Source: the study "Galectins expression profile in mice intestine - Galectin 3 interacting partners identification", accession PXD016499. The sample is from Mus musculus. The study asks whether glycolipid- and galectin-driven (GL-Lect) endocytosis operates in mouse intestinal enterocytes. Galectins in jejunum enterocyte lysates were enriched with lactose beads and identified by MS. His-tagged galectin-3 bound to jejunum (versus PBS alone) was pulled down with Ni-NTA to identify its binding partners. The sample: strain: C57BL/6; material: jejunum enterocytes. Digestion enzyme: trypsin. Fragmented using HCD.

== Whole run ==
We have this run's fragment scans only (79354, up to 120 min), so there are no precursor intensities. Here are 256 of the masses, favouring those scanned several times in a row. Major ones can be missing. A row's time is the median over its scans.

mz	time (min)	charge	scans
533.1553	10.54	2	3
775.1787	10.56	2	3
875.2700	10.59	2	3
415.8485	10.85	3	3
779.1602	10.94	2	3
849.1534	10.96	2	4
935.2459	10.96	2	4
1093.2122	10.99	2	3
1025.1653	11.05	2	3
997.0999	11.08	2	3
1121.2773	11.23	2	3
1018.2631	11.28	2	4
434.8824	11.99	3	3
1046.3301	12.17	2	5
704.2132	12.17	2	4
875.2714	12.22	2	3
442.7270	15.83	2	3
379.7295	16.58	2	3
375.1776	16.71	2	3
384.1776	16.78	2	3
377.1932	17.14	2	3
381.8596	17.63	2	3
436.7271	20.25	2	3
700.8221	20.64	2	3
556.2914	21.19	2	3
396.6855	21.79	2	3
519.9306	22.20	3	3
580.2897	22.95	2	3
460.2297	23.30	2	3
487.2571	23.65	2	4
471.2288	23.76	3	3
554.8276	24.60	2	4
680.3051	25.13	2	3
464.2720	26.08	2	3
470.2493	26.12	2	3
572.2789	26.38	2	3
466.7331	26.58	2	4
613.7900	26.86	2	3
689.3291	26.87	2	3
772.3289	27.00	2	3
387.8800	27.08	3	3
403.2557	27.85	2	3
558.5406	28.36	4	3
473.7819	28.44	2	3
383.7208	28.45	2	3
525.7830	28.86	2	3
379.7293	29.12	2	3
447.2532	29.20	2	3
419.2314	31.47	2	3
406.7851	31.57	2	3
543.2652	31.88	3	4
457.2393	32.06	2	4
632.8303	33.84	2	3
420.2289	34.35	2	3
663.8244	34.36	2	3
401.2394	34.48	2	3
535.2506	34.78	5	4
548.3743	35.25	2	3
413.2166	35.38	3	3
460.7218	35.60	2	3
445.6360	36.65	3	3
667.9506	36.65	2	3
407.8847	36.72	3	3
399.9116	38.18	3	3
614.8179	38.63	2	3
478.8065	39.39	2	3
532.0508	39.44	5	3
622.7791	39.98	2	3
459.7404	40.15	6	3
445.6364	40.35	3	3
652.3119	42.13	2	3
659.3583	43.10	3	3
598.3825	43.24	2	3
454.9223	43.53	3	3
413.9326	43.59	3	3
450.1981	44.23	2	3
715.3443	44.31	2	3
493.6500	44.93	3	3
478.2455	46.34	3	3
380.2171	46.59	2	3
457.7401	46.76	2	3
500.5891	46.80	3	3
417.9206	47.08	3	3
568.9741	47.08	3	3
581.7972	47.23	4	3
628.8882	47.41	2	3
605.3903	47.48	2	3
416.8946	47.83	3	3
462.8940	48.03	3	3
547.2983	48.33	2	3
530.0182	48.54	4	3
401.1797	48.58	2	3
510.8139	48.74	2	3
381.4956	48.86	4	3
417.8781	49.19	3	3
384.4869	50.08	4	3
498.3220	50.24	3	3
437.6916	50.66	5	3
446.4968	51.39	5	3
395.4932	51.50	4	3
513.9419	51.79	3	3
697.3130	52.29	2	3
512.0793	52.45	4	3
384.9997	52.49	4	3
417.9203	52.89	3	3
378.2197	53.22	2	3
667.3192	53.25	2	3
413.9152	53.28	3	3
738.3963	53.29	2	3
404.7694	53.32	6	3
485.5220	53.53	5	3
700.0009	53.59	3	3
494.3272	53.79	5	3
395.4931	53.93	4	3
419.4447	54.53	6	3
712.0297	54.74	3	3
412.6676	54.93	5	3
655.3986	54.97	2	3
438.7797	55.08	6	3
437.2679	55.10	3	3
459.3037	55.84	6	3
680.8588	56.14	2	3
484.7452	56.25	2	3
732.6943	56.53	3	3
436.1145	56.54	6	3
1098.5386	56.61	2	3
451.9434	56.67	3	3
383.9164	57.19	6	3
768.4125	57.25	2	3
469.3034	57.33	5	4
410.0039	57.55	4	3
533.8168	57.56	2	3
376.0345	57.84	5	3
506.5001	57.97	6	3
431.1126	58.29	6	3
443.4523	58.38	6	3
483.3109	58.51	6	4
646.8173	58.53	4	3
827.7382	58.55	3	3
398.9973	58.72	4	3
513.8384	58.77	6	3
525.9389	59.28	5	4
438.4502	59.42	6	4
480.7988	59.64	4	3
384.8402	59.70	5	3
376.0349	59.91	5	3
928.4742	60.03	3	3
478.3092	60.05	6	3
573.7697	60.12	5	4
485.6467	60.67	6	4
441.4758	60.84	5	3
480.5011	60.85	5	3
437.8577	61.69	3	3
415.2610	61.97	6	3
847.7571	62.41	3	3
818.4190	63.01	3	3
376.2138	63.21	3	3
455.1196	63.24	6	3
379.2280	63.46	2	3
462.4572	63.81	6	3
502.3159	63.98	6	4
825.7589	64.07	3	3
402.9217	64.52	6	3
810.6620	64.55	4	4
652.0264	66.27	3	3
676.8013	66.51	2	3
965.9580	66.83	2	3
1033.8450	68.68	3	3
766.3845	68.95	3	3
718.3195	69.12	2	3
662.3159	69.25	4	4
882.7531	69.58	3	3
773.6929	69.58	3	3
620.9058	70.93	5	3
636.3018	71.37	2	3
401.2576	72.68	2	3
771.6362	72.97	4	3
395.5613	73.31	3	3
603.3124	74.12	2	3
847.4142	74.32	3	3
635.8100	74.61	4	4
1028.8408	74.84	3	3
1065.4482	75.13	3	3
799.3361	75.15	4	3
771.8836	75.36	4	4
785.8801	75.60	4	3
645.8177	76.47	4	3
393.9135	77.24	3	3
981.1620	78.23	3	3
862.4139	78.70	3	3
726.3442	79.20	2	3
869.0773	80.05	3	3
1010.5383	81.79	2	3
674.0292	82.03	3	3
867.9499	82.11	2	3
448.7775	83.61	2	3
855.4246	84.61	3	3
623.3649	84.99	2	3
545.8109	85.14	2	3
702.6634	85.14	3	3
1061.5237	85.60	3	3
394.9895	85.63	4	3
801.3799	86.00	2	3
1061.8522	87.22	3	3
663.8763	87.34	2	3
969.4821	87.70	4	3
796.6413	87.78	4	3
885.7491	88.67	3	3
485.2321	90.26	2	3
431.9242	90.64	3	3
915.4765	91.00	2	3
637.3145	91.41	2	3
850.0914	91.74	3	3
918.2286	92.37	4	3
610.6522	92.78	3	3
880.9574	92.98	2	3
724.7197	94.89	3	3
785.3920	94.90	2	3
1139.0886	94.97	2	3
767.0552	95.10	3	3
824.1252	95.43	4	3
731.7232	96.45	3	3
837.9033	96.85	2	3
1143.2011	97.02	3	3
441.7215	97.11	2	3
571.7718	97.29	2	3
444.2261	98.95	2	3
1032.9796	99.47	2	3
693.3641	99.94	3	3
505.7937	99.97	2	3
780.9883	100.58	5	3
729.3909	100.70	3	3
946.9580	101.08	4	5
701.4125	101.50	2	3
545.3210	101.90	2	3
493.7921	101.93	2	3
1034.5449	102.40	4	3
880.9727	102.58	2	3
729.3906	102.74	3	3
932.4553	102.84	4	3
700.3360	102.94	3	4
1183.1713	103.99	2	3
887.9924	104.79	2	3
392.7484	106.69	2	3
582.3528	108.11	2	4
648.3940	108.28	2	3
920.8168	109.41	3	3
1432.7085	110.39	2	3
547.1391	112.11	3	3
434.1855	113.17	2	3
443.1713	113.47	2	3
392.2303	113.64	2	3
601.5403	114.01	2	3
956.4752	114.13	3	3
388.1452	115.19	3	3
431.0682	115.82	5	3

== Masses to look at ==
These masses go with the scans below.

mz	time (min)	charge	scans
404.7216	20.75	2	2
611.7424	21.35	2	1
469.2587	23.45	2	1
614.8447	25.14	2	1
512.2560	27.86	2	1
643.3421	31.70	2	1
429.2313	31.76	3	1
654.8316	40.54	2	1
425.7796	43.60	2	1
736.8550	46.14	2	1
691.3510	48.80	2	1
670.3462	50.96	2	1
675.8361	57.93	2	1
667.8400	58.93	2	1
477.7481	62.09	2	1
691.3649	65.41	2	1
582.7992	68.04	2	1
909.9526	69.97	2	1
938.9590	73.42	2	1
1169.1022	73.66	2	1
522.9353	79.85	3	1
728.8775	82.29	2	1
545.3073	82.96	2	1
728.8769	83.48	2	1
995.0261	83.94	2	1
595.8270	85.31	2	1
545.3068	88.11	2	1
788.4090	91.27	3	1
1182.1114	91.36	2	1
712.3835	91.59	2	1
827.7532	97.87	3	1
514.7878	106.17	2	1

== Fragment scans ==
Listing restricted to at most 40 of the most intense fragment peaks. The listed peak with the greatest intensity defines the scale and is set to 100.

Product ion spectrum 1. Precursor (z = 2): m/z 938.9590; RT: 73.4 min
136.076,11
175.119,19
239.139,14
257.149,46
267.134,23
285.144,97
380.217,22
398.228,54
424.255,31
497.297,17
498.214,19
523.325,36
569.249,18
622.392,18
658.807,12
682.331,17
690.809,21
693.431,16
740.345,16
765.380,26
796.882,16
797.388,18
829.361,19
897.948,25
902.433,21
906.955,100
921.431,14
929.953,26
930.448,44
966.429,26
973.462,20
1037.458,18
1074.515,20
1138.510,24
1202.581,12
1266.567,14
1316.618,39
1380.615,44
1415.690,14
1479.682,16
What it could be: {"[+42.0106]-EILVNQTAHM[+15.9949]LAC[+57.0215]YR": "leaning"}
Assigned peaks: 136.076 [immonium Y]; 175.119 [y1]; 257.149 [a2]; 267.134 [b2-H2O]; 285.144 [b2]; 380.217 [b3-H2O]; 398.228 [b3]; 497.297 [b4]; 498.214 [y3]; 569.249 [y4]; 658.807 [y11-CH4SO++]; 682.331 [y5]; 690.809 [y11++]; 740.345 [y12++]; 796.882 [y13++]; 797.388 [y13++ 13C]; 829.361 [y6]; 902.433 [y7-CH4SO]; 906.955 [prec-CH4SO++]; 929.953 [prec-H2O++]; 930.448 [prec-NH3++]; 966.429 [y7]; 973.462 [y8-CH4SO]; 1037.458 [y8]; 1074.515 [y9-CH4SO]; 1138.510 [y9]; 1266.567 [y10]; 1316.618 [y11-CH4SO]; 1380.615 [y11]; 1415.690 [y12-CH4SO]; 1479.682 [y12]

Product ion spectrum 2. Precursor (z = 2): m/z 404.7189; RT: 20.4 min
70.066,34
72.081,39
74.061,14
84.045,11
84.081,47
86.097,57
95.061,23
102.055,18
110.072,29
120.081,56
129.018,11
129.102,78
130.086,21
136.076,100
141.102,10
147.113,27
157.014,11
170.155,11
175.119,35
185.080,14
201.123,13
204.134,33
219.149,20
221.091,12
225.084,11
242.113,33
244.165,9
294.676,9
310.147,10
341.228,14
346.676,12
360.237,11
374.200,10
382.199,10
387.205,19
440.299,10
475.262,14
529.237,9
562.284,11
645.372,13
What it could be: {"YGLDGRK": "fairly confident"}
Assigned peaks: 84.081 [immonium K-NH3]; 86.097 [immonium L/I]; 129.102 [y1-H2O]; 130.086 [y1-NH3]; 136.076 [immonium Y]; 147.113 [y1]; 221.091 [b2]; 294.676 [y5++]; 360.237 [y3]; 475.262 [y4]; 645.372 [y6]

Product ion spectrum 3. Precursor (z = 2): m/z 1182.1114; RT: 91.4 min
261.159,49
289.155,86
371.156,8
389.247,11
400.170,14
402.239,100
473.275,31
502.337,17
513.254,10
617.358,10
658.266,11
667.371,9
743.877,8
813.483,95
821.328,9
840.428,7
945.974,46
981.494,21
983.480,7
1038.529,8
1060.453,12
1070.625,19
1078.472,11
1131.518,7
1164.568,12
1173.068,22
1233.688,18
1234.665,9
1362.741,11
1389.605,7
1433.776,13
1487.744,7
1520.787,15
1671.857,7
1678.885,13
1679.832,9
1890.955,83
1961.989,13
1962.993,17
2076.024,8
What it could be: {"[+26.0157]-VYLAPDGTSAEYGSIPVDINKK": "fairly confident"}
Assigned peaks: 261.159 [a2]; 289.155 [b2]; 371.156 [int PDGT]; 389.247 [y3]; 402.239 [b3]; 473.275 [b4]; 502.337 [y4]; 617.358 [y5]; 813.483 [y7]; 945.974 [y18++]; 981.494 [y19++]; 983.480 [b10-H2O]; 1070.625 [y10]; 1233.688 [y11]; 1362.741 [y12]; 1433.776 [y13]; 1520.787 [y14]; 1678.885 [y16]; 1890.955 [y18]; 1961.989 [y19]; 1962.993 [y19 13C]

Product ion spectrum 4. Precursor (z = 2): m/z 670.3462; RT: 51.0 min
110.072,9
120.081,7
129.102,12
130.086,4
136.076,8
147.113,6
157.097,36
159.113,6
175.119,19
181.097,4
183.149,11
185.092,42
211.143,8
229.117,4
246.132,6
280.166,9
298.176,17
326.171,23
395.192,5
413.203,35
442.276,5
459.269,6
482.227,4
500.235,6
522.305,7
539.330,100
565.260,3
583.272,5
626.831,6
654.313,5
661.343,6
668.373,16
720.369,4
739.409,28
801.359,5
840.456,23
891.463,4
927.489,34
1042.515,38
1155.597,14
What it could be: {"SPLDSTAEPPAVR": "confident"}
Assigned peaks: 157.097 [a2]; 175.119 [y1]; 183.149 [int PL-CO]; 185.092 [b2]; 211.143 [int PL]; 229.117 [int LD]; 280.166 [b3-H2O]; 298.176 [b3]; 326.171 [int PLD]; 395.192 [b4-H2O]; 413.203 [b4]; 442.276 [y4]; 482.227 [b5-H2O]; 500.235 [b5]; 522.305 [y5-NH3]; 539.330 [y5]; 583.272 [b6-H2O]; 626.831 [y12++]; 654.313 [b7-H2O]; 661.343 [prec-H2O++]; 668.373 [y6]; 739.409 [y7]; 801.359 [b8]; 840.456 [y8]; 927.489 [y9]; 1042.515 [y10]; 1155.597 [y11]

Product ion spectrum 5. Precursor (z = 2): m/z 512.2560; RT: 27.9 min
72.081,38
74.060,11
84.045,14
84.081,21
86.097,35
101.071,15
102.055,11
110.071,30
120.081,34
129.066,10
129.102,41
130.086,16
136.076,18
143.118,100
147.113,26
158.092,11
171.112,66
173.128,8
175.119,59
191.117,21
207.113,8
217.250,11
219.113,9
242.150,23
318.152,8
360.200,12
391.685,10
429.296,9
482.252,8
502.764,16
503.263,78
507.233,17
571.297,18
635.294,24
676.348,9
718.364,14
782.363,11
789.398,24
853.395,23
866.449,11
What it could be: {"AVAFQM[+15.9949]GQR": "confident"}
Assigned peaks: 72.081 [immonium V]; 84.045 [immonium Q-NH3]; 101.071 [immonium Q]; 120.081 [immonium F]; 143.118 [a2]; 158.092 [y1-NH3]; 171.112 [b2]; 175.119 [y1]; 191.117 [int AF-CO]; 219.113 [int AF]; 242.150 [b3]; 318.152 [y5++]; 360.200 [y3]; 391.685 [y6++]; 507.233 [y4]; 571.297 [y5-CH4SO]; 635.294 [y5]; 718.364 [y6-CH4SO]; 782.363 [y6]; 789.398 [y7-CH4SO]; 853.395 [y7]

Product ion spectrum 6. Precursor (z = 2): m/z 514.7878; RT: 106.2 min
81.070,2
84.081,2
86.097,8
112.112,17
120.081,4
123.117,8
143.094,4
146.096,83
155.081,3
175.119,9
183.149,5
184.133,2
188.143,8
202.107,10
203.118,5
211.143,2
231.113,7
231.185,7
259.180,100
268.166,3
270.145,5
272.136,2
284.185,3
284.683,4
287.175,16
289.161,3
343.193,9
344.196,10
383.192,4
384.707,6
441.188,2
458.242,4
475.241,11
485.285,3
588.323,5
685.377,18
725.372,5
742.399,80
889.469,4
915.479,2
What it could be: {"[+26.0157]-IFGPIWNR": "leaning"}
Assigned peaks: 86.097 [immonium L/I]; 112.112 [a1]; 120.081 [immonium F]; 155.081 [int GP]; 175.119 [y1]; 183.149 [int PI-CO]; 211.143 [int PI]; 259.180 [a2]; 268.166 [int GPI]; 272.136 [y2-NH3]; 287.175 [b2]; 289.161 [y2]; 343.193 [y5++]; 344.196 [b3]; 475.241 [y3]; 588.323 [y4]; 685.377 [y5]; 725.372 [y6-NH3]; 742.399 [y6]; 889.469 [y7]

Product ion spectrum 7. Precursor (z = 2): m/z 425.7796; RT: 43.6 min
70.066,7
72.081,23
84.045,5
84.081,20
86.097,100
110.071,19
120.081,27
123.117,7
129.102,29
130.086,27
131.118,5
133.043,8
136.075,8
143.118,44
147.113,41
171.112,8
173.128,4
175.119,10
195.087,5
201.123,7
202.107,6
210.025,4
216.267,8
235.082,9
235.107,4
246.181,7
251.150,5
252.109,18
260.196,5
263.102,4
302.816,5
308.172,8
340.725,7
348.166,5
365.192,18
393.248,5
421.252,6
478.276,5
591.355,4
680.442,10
What it could be: {"GIGHLLLK": "confident"}
Assigned peaks: 84.081 [immonium K-NH3]; 86.097 [immonium L/I]; 110.071 [immonium H]; 129.102 [y1-H2O]; 130.086 [y1-NH3]; 143.118 [a2]; 147.113 [y1]; 171.112 [b2]; 195.087 [int GH]; 251.150 [int HL]; 260.196 [y2]; 308.172 [int IGH]; 340.725 [y6++]; 365.192 [b4]; 421.252 [int IGHL]; 478.276 [b5]; 591.355 [b6]; 680.442 [y6]

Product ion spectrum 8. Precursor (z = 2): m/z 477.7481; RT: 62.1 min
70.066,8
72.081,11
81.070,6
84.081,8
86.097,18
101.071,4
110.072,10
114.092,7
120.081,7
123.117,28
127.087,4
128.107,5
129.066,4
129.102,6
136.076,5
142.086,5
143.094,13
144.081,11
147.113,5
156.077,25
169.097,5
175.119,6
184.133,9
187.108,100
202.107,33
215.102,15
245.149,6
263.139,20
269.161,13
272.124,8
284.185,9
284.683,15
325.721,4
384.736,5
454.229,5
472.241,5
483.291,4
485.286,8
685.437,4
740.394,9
What it could be: {"DVGAETLLH": "confident"}
Assigned peaks: 72.081 [immonium V]; 86.097 [immonium L/I]; 101.071 [int GA-CO]; 110.072 [immonium H]; 129.066 [int GA]; 156.077 [y1]; 187.108 [a2]; 215.102 [b2]; 269.161 [y2]; 272.124 [b3]; 483.291 [y4]; 740.394 [y7]

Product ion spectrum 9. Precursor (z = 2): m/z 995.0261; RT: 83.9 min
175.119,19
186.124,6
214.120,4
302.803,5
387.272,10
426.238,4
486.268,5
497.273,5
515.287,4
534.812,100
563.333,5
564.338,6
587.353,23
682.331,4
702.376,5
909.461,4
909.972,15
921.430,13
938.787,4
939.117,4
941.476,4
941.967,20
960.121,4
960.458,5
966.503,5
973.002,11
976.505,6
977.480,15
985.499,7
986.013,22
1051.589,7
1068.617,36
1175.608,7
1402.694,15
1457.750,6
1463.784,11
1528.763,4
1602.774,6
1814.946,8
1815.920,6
What it could be: {"GTITAASGFDPLRDAEVLR": "fairly confident"}
Assigned peaks: 175.119 [y1]; 387.272 [y3]; 426.238 [b5-H2O]; 497.273 [b6-H2O]; 515.287 [b6]; 534.812 [y9++]; 587.353 [y5]; 702.376 [y6]; 921.430 [b10]; 966.503 [y18++]; 986.013 [prec-H2O++]; 1051.589 [y9-NH3]; 1068.617 [y9]; 1402.694 [b14]; 1457.750 [y13-NH3]; 1528.763 [y14-NH3]; 1602.774 [b16]; 1814.946 [b18]

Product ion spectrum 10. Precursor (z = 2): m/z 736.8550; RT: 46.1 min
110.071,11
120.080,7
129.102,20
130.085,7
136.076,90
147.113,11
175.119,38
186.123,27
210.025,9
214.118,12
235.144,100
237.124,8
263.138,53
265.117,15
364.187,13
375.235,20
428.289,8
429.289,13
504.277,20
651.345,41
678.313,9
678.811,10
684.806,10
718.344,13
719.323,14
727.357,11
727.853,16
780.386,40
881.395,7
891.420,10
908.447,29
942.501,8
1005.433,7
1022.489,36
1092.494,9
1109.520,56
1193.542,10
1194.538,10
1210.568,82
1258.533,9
What it could be: {"VYTSNQEFETVR": "confident"}
Assigned peaks: 120.080 [immonium F]; 136.076 [immonium Y]; 175.119 [y1]; 235.144 [a2]; 237.124 [int YT-CO]; 263.138 [b2]; 265.117 [int YT]; 364.187 [b3]; 375.235 [y3]; 504.277 [y4]; 651.345 [y5]; 678.313 [y11-H2O++]; 678.811 [y11-NH3++]; 727.853 [prec-H2O++]; 780.386 [y6]; 891.420 [y7-NH3]; 908.447 [y7]; 1022.489 [y8]; 1092.494 [y9-NH3]; 1109.520 [y9]; 1193.542 [y10-NH3]; 1194.538 [y10-NH3 13C]; 1210.568 [y10]

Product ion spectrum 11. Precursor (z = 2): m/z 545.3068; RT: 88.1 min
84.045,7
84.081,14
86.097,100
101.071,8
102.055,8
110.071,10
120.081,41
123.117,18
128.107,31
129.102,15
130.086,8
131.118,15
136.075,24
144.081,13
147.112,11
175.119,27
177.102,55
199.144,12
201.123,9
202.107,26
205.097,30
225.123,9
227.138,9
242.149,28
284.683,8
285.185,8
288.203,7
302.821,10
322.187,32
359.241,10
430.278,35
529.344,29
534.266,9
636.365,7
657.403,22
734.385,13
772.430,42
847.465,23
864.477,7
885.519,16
What it could be: {"GFLDQVAALR": "confident"}
Assigned peaks: 84.045 [immonium Q-NH3]; 86.097 [immonium L/I]; 101.071 [immonium Q]; 120.081 [immonium F]; 175.119 [y1]; 177.102 [a2]; 205.097 [b2]; 242.149 [int VAA]; 288.203 [y2]; 359.241 [y3]; 430.278 [y4]; 529.344 [y5]; 657.403 [y6]; 772.430 [y7]; 885.519 [y8]

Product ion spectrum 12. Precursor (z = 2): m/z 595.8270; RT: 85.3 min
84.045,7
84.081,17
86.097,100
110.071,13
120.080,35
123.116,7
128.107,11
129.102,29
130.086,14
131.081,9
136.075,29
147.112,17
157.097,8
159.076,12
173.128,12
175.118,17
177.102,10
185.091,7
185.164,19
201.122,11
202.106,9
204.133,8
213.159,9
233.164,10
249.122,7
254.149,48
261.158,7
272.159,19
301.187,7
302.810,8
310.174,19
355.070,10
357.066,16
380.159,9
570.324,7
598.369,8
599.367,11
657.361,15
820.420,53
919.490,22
What it could be: no peptide assigned

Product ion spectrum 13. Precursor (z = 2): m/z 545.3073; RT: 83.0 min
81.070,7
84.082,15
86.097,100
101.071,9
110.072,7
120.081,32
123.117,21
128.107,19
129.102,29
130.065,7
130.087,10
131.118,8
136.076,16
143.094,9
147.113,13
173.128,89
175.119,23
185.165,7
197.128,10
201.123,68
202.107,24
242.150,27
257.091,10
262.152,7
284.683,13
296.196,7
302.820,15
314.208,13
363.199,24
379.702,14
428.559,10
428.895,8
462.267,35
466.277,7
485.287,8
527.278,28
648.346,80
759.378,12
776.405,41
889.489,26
What it could be: {"SLLQWVTSR": "confident"}
Assigned peaks: 86.097 [immonium L/I]; 101.071 [immonium Q]; 173.128 [a2]; 175.119 [y1]; 201.123 [b2]; 242.150 [int LQ]; 262.152 [y2]; 296.196 [b3-H2O]; 314.208 [b3]; 363.199 [y3]; 379.702 [y6-H2O++]; 462.267 [y4]; 648.346 [y5]; 759.378 [y6-NH3]; 776.405 [y6]; 889.489 [y7]

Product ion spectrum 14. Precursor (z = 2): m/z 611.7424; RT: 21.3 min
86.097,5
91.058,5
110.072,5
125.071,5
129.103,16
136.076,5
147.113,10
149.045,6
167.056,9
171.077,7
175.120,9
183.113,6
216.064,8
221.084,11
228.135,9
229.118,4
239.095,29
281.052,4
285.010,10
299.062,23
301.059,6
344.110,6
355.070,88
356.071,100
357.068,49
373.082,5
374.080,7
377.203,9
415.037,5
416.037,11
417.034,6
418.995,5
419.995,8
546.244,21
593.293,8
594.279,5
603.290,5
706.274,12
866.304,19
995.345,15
What it could be: {"GAVEC[+57.0215]C[+57.0215]PNC[+57.0215]R": "fairly confident"}
Assigned peaks: 175.120 [y1]; 228.135 [b3]; 546.244 [y4]; 706.274 [y5]; 866.304 [y6]; 995.345 [y7]

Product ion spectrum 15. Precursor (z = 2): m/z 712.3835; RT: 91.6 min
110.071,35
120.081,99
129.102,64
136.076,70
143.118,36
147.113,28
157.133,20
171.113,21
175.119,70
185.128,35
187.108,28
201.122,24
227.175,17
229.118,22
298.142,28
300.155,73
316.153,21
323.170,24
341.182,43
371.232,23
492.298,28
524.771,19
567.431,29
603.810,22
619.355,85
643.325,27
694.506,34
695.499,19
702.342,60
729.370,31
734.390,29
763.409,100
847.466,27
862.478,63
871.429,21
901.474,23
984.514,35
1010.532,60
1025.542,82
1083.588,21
What it could be: {"LADVYVGVDVFAR": "confident"}
Assigned peaks: 120.081 [immonium F]; 136.076 [immonium Y]; 157.133 [a2]; 175.119 [y1]; 185.128 [b2]; 300.155 [b3]; 492.298 [y4]; 763.409 [y7]; 862.478 [y8]; 1025.542 [y9]

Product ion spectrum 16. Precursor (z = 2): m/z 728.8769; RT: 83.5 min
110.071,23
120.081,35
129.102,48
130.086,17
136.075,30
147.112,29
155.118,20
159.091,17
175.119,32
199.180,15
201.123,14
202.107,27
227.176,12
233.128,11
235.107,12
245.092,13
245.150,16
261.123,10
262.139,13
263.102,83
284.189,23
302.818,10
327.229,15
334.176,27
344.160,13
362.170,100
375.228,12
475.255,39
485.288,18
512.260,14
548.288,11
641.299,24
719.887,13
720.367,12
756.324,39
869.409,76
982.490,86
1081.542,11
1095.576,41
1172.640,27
What it could be: {"[+42.0106]-YGVIILDEAHER": "fairly confident"}
Assigned peaks: 110.071 [immonium H]; 136.075 [immonium Y]; 175.119 [y1]; 199.180 [int II-CO]; 227.176 [int II]; 235.107 [a2]; 245.092 [b2-H2O]; 263.102 [b2]; 334.176 [a3]; 344.160 [b3-H2O]; 362.170 [b3]; 475.255 [b4]; 512.260 [y4]; 548.288 [y9++]; 641.299 [y5]; 720.367 [prec-NH3++]; 756.324 [y6]; 869.409 [y7]; 982.490 [y8]; 1095.576 [y9]

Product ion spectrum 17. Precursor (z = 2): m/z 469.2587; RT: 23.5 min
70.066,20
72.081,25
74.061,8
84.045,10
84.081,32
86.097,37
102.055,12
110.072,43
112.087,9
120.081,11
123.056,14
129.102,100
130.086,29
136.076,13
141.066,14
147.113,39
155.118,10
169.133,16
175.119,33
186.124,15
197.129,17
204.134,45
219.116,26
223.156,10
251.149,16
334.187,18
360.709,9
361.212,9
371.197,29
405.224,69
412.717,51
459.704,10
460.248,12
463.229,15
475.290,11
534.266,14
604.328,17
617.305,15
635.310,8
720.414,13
What it could be: {"[+26.0157]-LGHEATVGK": "leaning"}
Assigned peaks: 72.081 [immonium V]; 74.061 [immonium T]; 84.045 [immonium E-H2O]; 84.081 [immonium K-NH3]; 86.097 [immonium L/I]; 102.055 [immonium E]; 110.072 [immonium H]; 129.102 [y1-H2O]; 130.086 [y1-NH3]; 147.113 [y1]; 169.133 [a2]; 186.124 [y2-H2O]; 197.129 [b2]; 204.134 [y2]; 334.187 [b3]; 371.197 [y7++]; 460.248 [prec-H2O++]; 463.229 [b4]; 475.290 [y5]; 534.266 [b5]; 604.328 [y6]; 617.305 [b6-H2O]; 635.310 [b6]

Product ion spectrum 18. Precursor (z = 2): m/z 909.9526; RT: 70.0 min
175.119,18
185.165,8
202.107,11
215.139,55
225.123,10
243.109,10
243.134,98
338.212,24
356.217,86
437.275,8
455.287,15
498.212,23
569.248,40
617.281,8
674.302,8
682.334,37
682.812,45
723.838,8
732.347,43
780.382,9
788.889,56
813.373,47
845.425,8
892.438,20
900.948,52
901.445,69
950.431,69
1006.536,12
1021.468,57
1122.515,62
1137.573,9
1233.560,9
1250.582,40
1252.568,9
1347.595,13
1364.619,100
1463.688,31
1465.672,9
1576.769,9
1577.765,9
What it could be: {"EILVNQTAHMLAC[+57.0215]YR": "confident"}
Assigned peaks: 175.119 [y1]; 215.139 [a2]; 225.123 [b2-H2O]; 243.109 [int NQ]; 243.134 [b2]; 356.217 [b3]; 437.275 [b4-H2O]; 455.287 [b4]; 498.212 [y3]; 569.248 [y4]; 617.281 [y10-NH3++]; 674.302 [y11-NH3++]; 682.334 [y5]; 682.812 [y11++]; 723.838 [y12-NH3++]; 732.347 [y12++]; 780.382 [y13-NH3++]; 788.889 [y13++]; 813.373 [y6]; 845.425 [y14++]; 900.948 [prec-H2O++]; 901.445 [prec-NH3++]; 950.431 [y7]; 1006.536 [b9]; 1021.468 [y8]; 1122.515 [y9]; 1137.573 [b10]; 1233.560 [y10-NH3]; 1250.582 [y10]; 1347.595 [y11-NH3]; 1364.619 [y11]; 1463.688 [y12]; 1576.769 [y13]; 1577.765 [y13 13C]

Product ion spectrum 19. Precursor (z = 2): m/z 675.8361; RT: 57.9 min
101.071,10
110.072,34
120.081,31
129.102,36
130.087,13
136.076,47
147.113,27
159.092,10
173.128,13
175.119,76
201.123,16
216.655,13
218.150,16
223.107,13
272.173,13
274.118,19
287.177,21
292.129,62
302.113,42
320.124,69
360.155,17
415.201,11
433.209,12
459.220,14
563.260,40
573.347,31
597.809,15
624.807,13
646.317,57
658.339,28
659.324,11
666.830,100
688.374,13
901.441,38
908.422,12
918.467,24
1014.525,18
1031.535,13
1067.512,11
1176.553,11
What it could be: {"[+42.0106]-NYITEDELRR": "leaning"}
Assigned peaks: 136.076 [immonium Y]; 175.119 [y1]; 292.129 [a2]; 302.113 [b2-H2O]; 320.124 [b2]; 415.201 [b3-H2O]; 433.209 [b3]; 573.347 [y4]; 597.809 [y9++]; 666.830 [prec-H2O++]; 688.374 [y5]; 901.441 [y7-NH3]; 918.467 [y7]; 1014.525 [y8-NH3]; 1176.553 [b9]

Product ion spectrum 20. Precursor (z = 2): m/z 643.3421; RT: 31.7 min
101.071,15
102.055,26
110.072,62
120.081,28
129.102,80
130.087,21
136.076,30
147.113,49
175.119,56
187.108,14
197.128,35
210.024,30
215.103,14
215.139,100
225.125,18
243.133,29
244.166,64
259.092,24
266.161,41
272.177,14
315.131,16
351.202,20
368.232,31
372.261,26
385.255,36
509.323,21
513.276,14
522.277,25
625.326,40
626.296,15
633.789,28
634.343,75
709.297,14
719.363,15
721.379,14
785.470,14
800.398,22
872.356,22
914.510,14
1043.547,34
What it could be: {"EIEEYIHKPK": "confident"}
Assigned peaks: 102.055 [a1]; 110.072 [immonium H]; 129.102 [y1-H2O]; 130.087 [y1-NH3]; 136.076 [immonium Y]; 147.113 [y1]; 215.139 [a2]; 225.125 [b2-H2O]; 243.133 [b2]; 244.166 [y2]; 259.092 [int EE]; 266.161 [int HK]; 372.261 [y3]; 509.323 [y4]; 513.276 [y8-H2O++]; 522.277 [y8++]; 634.343 [prec-H2O++]; 785.470 [y6]; 914.510 [y7]; 1043.547 [y8]

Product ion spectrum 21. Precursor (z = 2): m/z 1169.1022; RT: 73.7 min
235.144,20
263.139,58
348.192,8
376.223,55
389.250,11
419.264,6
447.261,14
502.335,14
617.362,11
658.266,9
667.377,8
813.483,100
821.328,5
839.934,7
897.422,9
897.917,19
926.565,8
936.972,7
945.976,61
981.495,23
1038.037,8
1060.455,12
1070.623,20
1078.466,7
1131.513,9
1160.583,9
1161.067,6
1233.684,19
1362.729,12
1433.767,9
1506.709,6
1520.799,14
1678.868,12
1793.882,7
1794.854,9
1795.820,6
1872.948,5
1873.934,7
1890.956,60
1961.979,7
Compared with scan 3, this peptide measures about 26.02 Da lighter. Recurring here: that scan's y12, y13, y14, y16, y18, y18++, y19 and y19++. Shifted by that mass: that scan's b2 to 263.139, b3 to 376.223, b4 to 447.261.
What it could be: {"VYLAPDGTSAEYGSIPVDINKK": "confident"}
Assigned peaks: 235.144 [a2]; 263.139 [b2]; 348.192 [int YLA]; 376.223 [b3]; 389.250 [y3]; 419.264 [a4]; 447.261 [b4]; 502.335 [y4]; 617.362 [y5]; 667.377 [int PVDINK]; 813.483 [y7]; 839.934 [y16++]; 926.565 [y8]; 936.972 [y18-H2O++]; 945.976 [y18++]; 981.495 [y19++]; 1038.037 [y20++]; 1070.623 [y10]; 1160.583 [prec-NH3++]; 1233.684 [y11]; 1362.729 [y12]; 1433.767 [y13]; 1506.709 [b15-H2O]; 1520.799 [y14]; 1678.868 [y16]; 1793.882 [y17]; 1872.948 [y18-H2O]; 1873.934 [y18-NH3]; 1890.956 [y18]; 1961.979 [y19]

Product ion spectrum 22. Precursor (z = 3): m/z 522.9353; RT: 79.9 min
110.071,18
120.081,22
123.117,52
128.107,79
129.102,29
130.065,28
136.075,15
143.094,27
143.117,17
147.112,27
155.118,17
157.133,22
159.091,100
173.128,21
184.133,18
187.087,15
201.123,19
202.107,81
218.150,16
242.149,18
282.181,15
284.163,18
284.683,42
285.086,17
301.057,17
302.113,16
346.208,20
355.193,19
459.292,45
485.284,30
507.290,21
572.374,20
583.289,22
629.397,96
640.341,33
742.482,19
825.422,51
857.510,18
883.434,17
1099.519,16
What it could be: no reliable match
Part of the spectrum fits: KNPALWDLGIIQAK [z=3] - 147.112 [y1]; 218.150 [y2]; 346.208 [y3]; 459.292 [y4]; 572.374 [y5]; 629.397 [y6]; 742.482 [y7]; 825.422 [b7]; 857.510 [y8]

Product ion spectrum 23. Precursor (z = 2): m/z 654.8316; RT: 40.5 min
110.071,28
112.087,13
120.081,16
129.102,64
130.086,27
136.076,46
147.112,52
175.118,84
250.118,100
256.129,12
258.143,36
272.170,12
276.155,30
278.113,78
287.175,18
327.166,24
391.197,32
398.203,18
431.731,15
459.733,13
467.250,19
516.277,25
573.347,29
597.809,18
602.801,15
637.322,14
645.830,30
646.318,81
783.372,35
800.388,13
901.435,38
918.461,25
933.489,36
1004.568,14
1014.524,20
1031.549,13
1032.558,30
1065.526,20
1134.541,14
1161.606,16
What it could be: {"NYITEDELRR": "confident"}
Assigned peaks: 112.087 [immonium R-NH3]; 136.076 [immonium Y]; 175.118 [y1]; 250.118 [a2]; 278.113 [b2]; 391.197 [b3]; 459.733 [y7++]; 516.277 [y8++]; 573.347 [y4]; 597.809 [y9++]; 645.830 [prec-H2O++]; 646.318 [prec-NH3++]; 800.388 [y6-NH3]; 901.435 [y7-NH3]; 918.461 [y7]; 1014.524 [y8-NH3]; 1031.549 [y8]; 1134.541 [b9]

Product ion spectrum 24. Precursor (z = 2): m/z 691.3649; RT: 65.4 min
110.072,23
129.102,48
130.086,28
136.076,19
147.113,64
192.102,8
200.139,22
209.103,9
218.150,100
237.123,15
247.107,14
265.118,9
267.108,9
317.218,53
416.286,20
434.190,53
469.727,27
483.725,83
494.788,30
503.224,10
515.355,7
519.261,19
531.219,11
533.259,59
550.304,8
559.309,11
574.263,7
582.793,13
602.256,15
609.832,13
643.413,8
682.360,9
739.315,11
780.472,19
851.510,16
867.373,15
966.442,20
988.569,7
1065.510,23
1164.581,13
What it could be: {"YTEHAHQVVVAK": "confident"}
Assigned peaks: 110.072 [immonium H]; 129.102 [y1-H2O]; 130.086 [y1-NH3]; 136.076 [immonium Y]; 147.113 [y1]; 200.139 [y2-H2O]; 209.103 [int HA]; 218.150 [y2]; 237.123 [a2]; 247.107 [b2-H2O]; 265.118 [b2]; 267.108 [int EH]; 317.218 [y3]; 416.286 [y4]; 434.190 [b7++]; 483.725 [b8++]; 494.788 [y9++]; 503.224 [a4]; 515.355 [y5]; 531.219 [b4]; 533.259 [b9++]; 550.304 [y10-H2O++]; 559.309 [y10++]; 574.263 [a5]; 582.793 [b10++]; 602.256 [b5]; 609.832 [y11++]; 643.413 [y6]; 682.360 [prec-H2O++]; 739.315 [b6]; 780.472 [y7]; 851.510 [y8]; 867.373 [b7]; 966.442 [b8]; 988.569 [y9]; 1065.510 [b9]; 1164.581 [b10]

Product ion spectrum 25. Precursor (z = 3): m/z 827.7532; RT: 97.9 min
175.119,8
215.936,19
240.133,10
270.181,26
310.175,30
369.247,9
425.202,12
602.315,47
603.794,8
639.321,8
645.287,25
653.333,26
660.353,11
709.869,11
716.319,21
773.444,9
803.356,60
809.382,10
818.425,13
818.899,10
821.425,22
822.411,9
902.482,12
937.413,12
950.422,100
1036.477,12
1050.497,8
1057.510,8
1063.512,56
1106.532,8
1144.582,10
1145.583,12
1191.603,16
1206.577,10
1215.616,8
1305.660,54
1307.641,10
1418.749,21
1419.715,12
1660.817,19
What it could be: {"VGLVEWHPTTANILFSAGYDYK": "confident"}
Assigned peaks: 270.181 [b3]; 310.175 [y2]; 369.247 [b4]; 425.202 [y3]; 645.287 [y5]; 653.333 [b12++]; 709.869 [b13++]; 716.319 [y6]; 803.356 [y7]; 821.425 [b7]; 822.411 [y15-NH3++]; 950.422 [y8]; 1063.512 [y9]; 1106.532 [y19++]; 1191.603 [b11]; 1305.660 [b12]; 1418.749 [b13]; 1660.817 [y15]

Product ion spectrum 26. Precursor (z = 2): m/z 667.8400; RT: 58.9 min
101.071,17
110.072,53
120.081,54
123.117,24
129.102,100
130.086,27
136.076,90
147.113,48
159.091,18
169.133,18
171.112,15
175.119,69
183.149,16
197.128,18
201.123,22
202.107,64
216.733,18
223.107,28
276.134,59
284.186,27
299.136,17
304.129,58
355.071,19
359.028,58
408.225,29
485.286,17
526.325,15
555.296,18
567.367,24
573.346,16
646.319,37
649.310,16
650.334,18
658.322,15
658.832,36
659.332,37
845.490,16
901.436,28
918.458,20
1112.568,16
What it could be: {"[+26.0157]-NYITEDELRR": "doubtful"}
Assigned peaks: 136.076 [immonium Y]; 175.119 [y1]; 276.134 [a2]; 304.129 [b2]; 573.346 [y4]; 658.832 [prec-H2O++]; 659.332 [prec-NH3++]; 901.436 [y7-NH3]; 918.458 [y7]

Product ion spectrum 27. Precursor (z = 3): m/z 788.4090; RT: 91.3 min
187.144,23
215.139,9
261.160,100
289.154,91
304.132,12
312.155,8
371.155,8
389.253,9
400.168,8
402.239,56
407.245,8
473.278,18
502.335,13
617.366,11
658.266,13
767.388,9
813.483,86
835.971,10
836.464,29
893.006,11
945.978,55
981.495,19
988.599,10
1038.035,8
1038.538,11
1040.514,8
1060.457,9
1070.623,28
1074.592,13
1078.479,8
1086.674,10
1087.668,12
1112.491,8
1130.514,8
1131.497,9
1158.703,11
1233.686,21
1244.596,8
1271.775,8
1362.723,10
What it could be: {"[+26.0157]-VYLAPDGTSAEYGSIPVDINKK": "tentative"}
Assigned peaks: 261.160 [a2]; 289.154 [b2]; 312.155 [int PVD]; 371.155 [int PDGT]; 389.253 [y3]; 402.239 [b3]; 407.245 [y7++]; 473.278 [b4]; 502.335 [y4]; 617.366 [y5]; 813.483 [y7]; 945.978 [y18++]; 981.495 [y19++]; 1038.035 [y20++]; 1038.538 [y20++ 13C]; 1070.623 [y10]; 1233.686 [y11]; 1362.723 [y12]

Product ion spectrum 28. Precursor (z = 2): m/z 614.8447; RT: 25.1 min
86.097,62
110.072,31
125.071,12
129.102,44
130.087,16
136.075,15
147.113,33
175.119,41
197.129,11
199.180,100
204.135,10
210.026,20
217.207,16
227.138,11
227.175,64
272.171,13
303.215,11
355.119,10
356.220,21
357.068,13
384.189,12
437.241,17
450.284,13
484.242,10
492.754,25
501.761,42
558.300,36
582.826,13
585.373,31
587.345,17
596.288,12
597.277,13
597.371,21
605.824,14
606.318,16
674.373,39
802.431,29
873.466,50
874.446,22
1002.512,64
What it could be: {"LLEAQSHFRK": "confident"}
Assigned peaks: 86.097 [immonium L/I]; 110.072 [immonium H]; 129.102 [y1-H2O]; 130.087 [y1-NH3]; 147.113 [y1]; 199.180 [a2]; 227.175 [b2]; 303.215 [y2]; 356.220 [b3]; 437.241 [y7++]; 450.284 [y3]; 492.754 [y8-H2O++]; 501.761 [y8++]; 558.300 [y9++]; 587.345 [y4]; 674.373 [y5]; 802.431 [y6]; 873.466 [y7]; 1002.512 [y8]

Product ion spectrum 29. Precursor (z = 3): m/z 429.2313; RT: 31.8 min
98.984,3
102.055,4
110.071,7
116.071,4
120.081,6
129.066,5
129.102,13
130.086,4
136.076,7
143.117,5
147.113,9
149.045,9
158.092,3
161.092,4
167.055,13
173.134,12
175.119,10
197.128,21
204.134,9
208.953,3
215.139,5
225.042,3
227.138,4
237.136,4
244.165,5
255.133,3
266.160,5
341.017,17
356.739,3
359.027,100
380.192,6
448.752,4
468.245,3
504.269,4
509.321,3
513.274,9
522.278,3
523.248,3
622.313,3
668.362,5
Same neutral mass as scan 20, in a different charge state and at about the same time. Shared peaks include that scan's y1, y2, y4 and y8++.
What it could be: {"EIEEYIHKPK": "fairly confident"}
Assigned peaks: 102.055 [a1]; 110.071 [immonium H]; 129.102 [y1-H2O]; 130.086 [y1-NH3]; 136.076 [immonium Y]; 147.113 [y1]; 215.139 [a2]; 227.138 [y2-NH3]; 244.165 [y2]; 448.752 [y7-H2O++]; 509.321 [y4]; 513.274 [y8-H2O++]; 522.278 [y8++]

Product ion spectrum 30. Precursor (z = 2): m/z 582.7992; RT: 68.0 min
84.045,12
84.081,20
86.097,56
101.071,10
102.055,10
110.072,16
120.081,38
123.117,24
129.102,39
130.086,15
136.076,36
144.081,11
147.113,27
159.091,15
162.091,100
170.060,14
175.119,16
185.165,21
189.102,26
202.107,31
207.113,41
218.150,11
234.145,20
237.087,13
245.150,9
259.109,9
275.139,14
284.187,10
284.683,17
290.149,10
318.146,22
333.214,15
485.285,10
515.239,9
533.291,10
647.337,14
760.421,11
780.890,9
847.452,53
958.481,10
What it could be: {"[+42.0106]-FQSLNAEVSK": "fairly confident"}
Assigned peaks: 84.045 [immonium E-H2O]; 84.081 [immonium K-NH3]; 86.097 [immonium L/I]; 101.071 [immonium Q]; 102.055 [immonium E]; 120.081 [immonium F]; 129.102 [y1-H2O]; 130.086 [y1-NH3]; 147.113 [y1]; 162.091 [a1]; 234.145 [y2]; 290.149 [a2]; 318.146 [b2]; 333.214 [y3]; 533.291 [y5]; 647.337 [y6]; 760.421 [y7]; 847.452 [y8]; 958.481 [y9-NH3]

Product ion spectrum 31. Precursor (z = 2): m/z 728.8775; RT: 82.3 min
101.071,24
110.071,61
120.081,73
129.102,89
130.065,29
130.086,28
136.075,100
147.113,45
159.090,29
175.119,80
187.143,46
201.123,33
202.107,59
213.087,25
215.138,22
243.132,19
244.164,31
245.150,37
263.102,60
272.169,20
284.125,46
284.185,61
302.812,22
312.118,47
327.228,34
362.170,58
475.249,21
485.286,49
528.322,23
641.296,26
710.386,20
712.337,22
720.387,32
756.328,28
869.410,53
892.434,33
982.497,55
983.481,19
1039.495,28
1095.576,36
The same precursor as scan 16. Shared peaks include that scan's b3, b4, y1, y5, y6, y7, y8 and y9.
What it could be: {"[+42.0106]-YGVIILDEAHER": "leaning"}
Assigned peaks: 110.071 [immonium H]; 136.075 [immonium Y]; 175.119 [y1]; 263.102 [b2]; 362.170 [b3]; 475.249 [b4]; 641.296 [y5]; 756.328 [y6]; 869.410 [y7]; 982.497 [y8]; 1095.576 [y9]

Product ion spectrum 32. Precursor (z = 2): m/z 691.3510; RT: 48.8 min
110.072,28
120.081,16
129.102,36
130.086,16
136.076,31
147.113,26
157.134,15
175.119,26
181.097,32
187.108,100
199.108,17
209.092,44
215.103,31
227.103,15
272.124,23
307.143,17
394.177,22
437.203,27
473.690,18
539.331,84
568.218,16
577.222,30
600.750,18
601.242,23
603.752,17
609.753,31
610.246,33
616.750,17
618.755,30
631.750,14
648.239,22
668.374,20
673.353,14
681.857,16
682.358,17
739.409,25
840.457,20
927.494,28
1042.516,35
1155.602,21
Compared with scan 4, the neutral mass is about 42.01 Da heavier. Shared peaks include that scan's y1, y5, y6, y7, y8, y9, y10 and y11. Moved by the same mass: scan 4's b2 to 227.103.
What it could be: {"[+42.0106]-SPLDSTAEPPAVR": "fairly confident"}
Assigned peaks: 175.119 [y1]; 199.108 [a2]; 209.092 [b2-H2O]; 227.103 [b2]; 437.203 [b4-H2O]; 539.331 [y5]; 668.374 [y6]; 739.409 [y7]; 840.457 [y8]; 927.494 [y9]; 1042.516 [y10]; 1155.602 [y11]

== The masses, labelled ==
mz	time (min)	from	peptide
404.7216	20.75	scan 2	YGLDGRK
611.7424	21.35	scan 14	GAVEC[+57.0215]C[+57.0215]PNC[+57.0215]R
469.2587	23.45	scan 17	[+26.0157]-LGHEATVGK (uncertain)
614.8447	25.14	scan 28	LLEAQSHFRK
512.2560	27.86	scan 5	AVAFQM[+15.9949]GQR
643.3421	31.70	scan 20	EIEEYIHKPK
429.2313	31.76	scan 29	EIEEYIHKPK
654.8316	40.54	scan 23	NYITEDELRR
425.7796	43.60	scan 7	GIGHLLLK
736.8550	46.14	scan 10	VYTSNQEFETVR
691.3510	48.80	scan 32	[+42.0106]-SPLDSTAEPPAVR
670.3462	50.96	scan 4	SPLDSTAEPPAVR
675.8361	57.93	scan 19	[+42.0106]-NYITEDELRR (uncertain)
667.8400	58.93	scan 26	[+26.0157]-NYITEDELRR (only a guess)
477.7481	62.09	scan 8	DVGAETLLH
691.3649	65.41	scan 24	YTEHAHQVVVAK
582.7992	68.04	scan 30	[+42.0106]-FQSLNAEVSK
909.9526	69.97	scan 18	EILVNQTAHMLAC[+57.0215]YR
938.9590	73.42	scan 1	[+42.0106]-EILVNQTAHM[+15.9949]LAC[+57.0215]YR (uncertain)
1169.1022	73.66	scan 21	VYLAPDGTSAEYGSIPVDINKK
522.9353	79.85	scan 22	unlabelled
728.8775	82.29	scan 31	[+42.0106]-YGVIILDEAHER (uncertain)
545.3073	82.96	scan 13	SLLQWVTSR
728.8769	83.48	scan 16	[+42.0106]-YGVIILDEAHER
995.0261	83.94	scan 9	GTITAASGFDPLRDAEVLR
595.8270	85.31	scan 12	unlabelled
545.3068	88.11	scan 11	GFLDQVAALR
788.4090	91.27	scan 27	[+26.0157]-VYLAPDGTSAEYGSIPVDINKK (only a guess)
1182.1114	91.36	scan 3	[+26.0157]-VYLAPDGTSAEYGSIPVDINKK
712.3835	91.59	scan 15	LADVYVGVDVFAR
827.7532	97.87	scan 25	VGLVEWHPTTANILFSAGYDYK
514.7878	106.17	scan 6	[+26.0157]-IFGPIWNR (uncertain)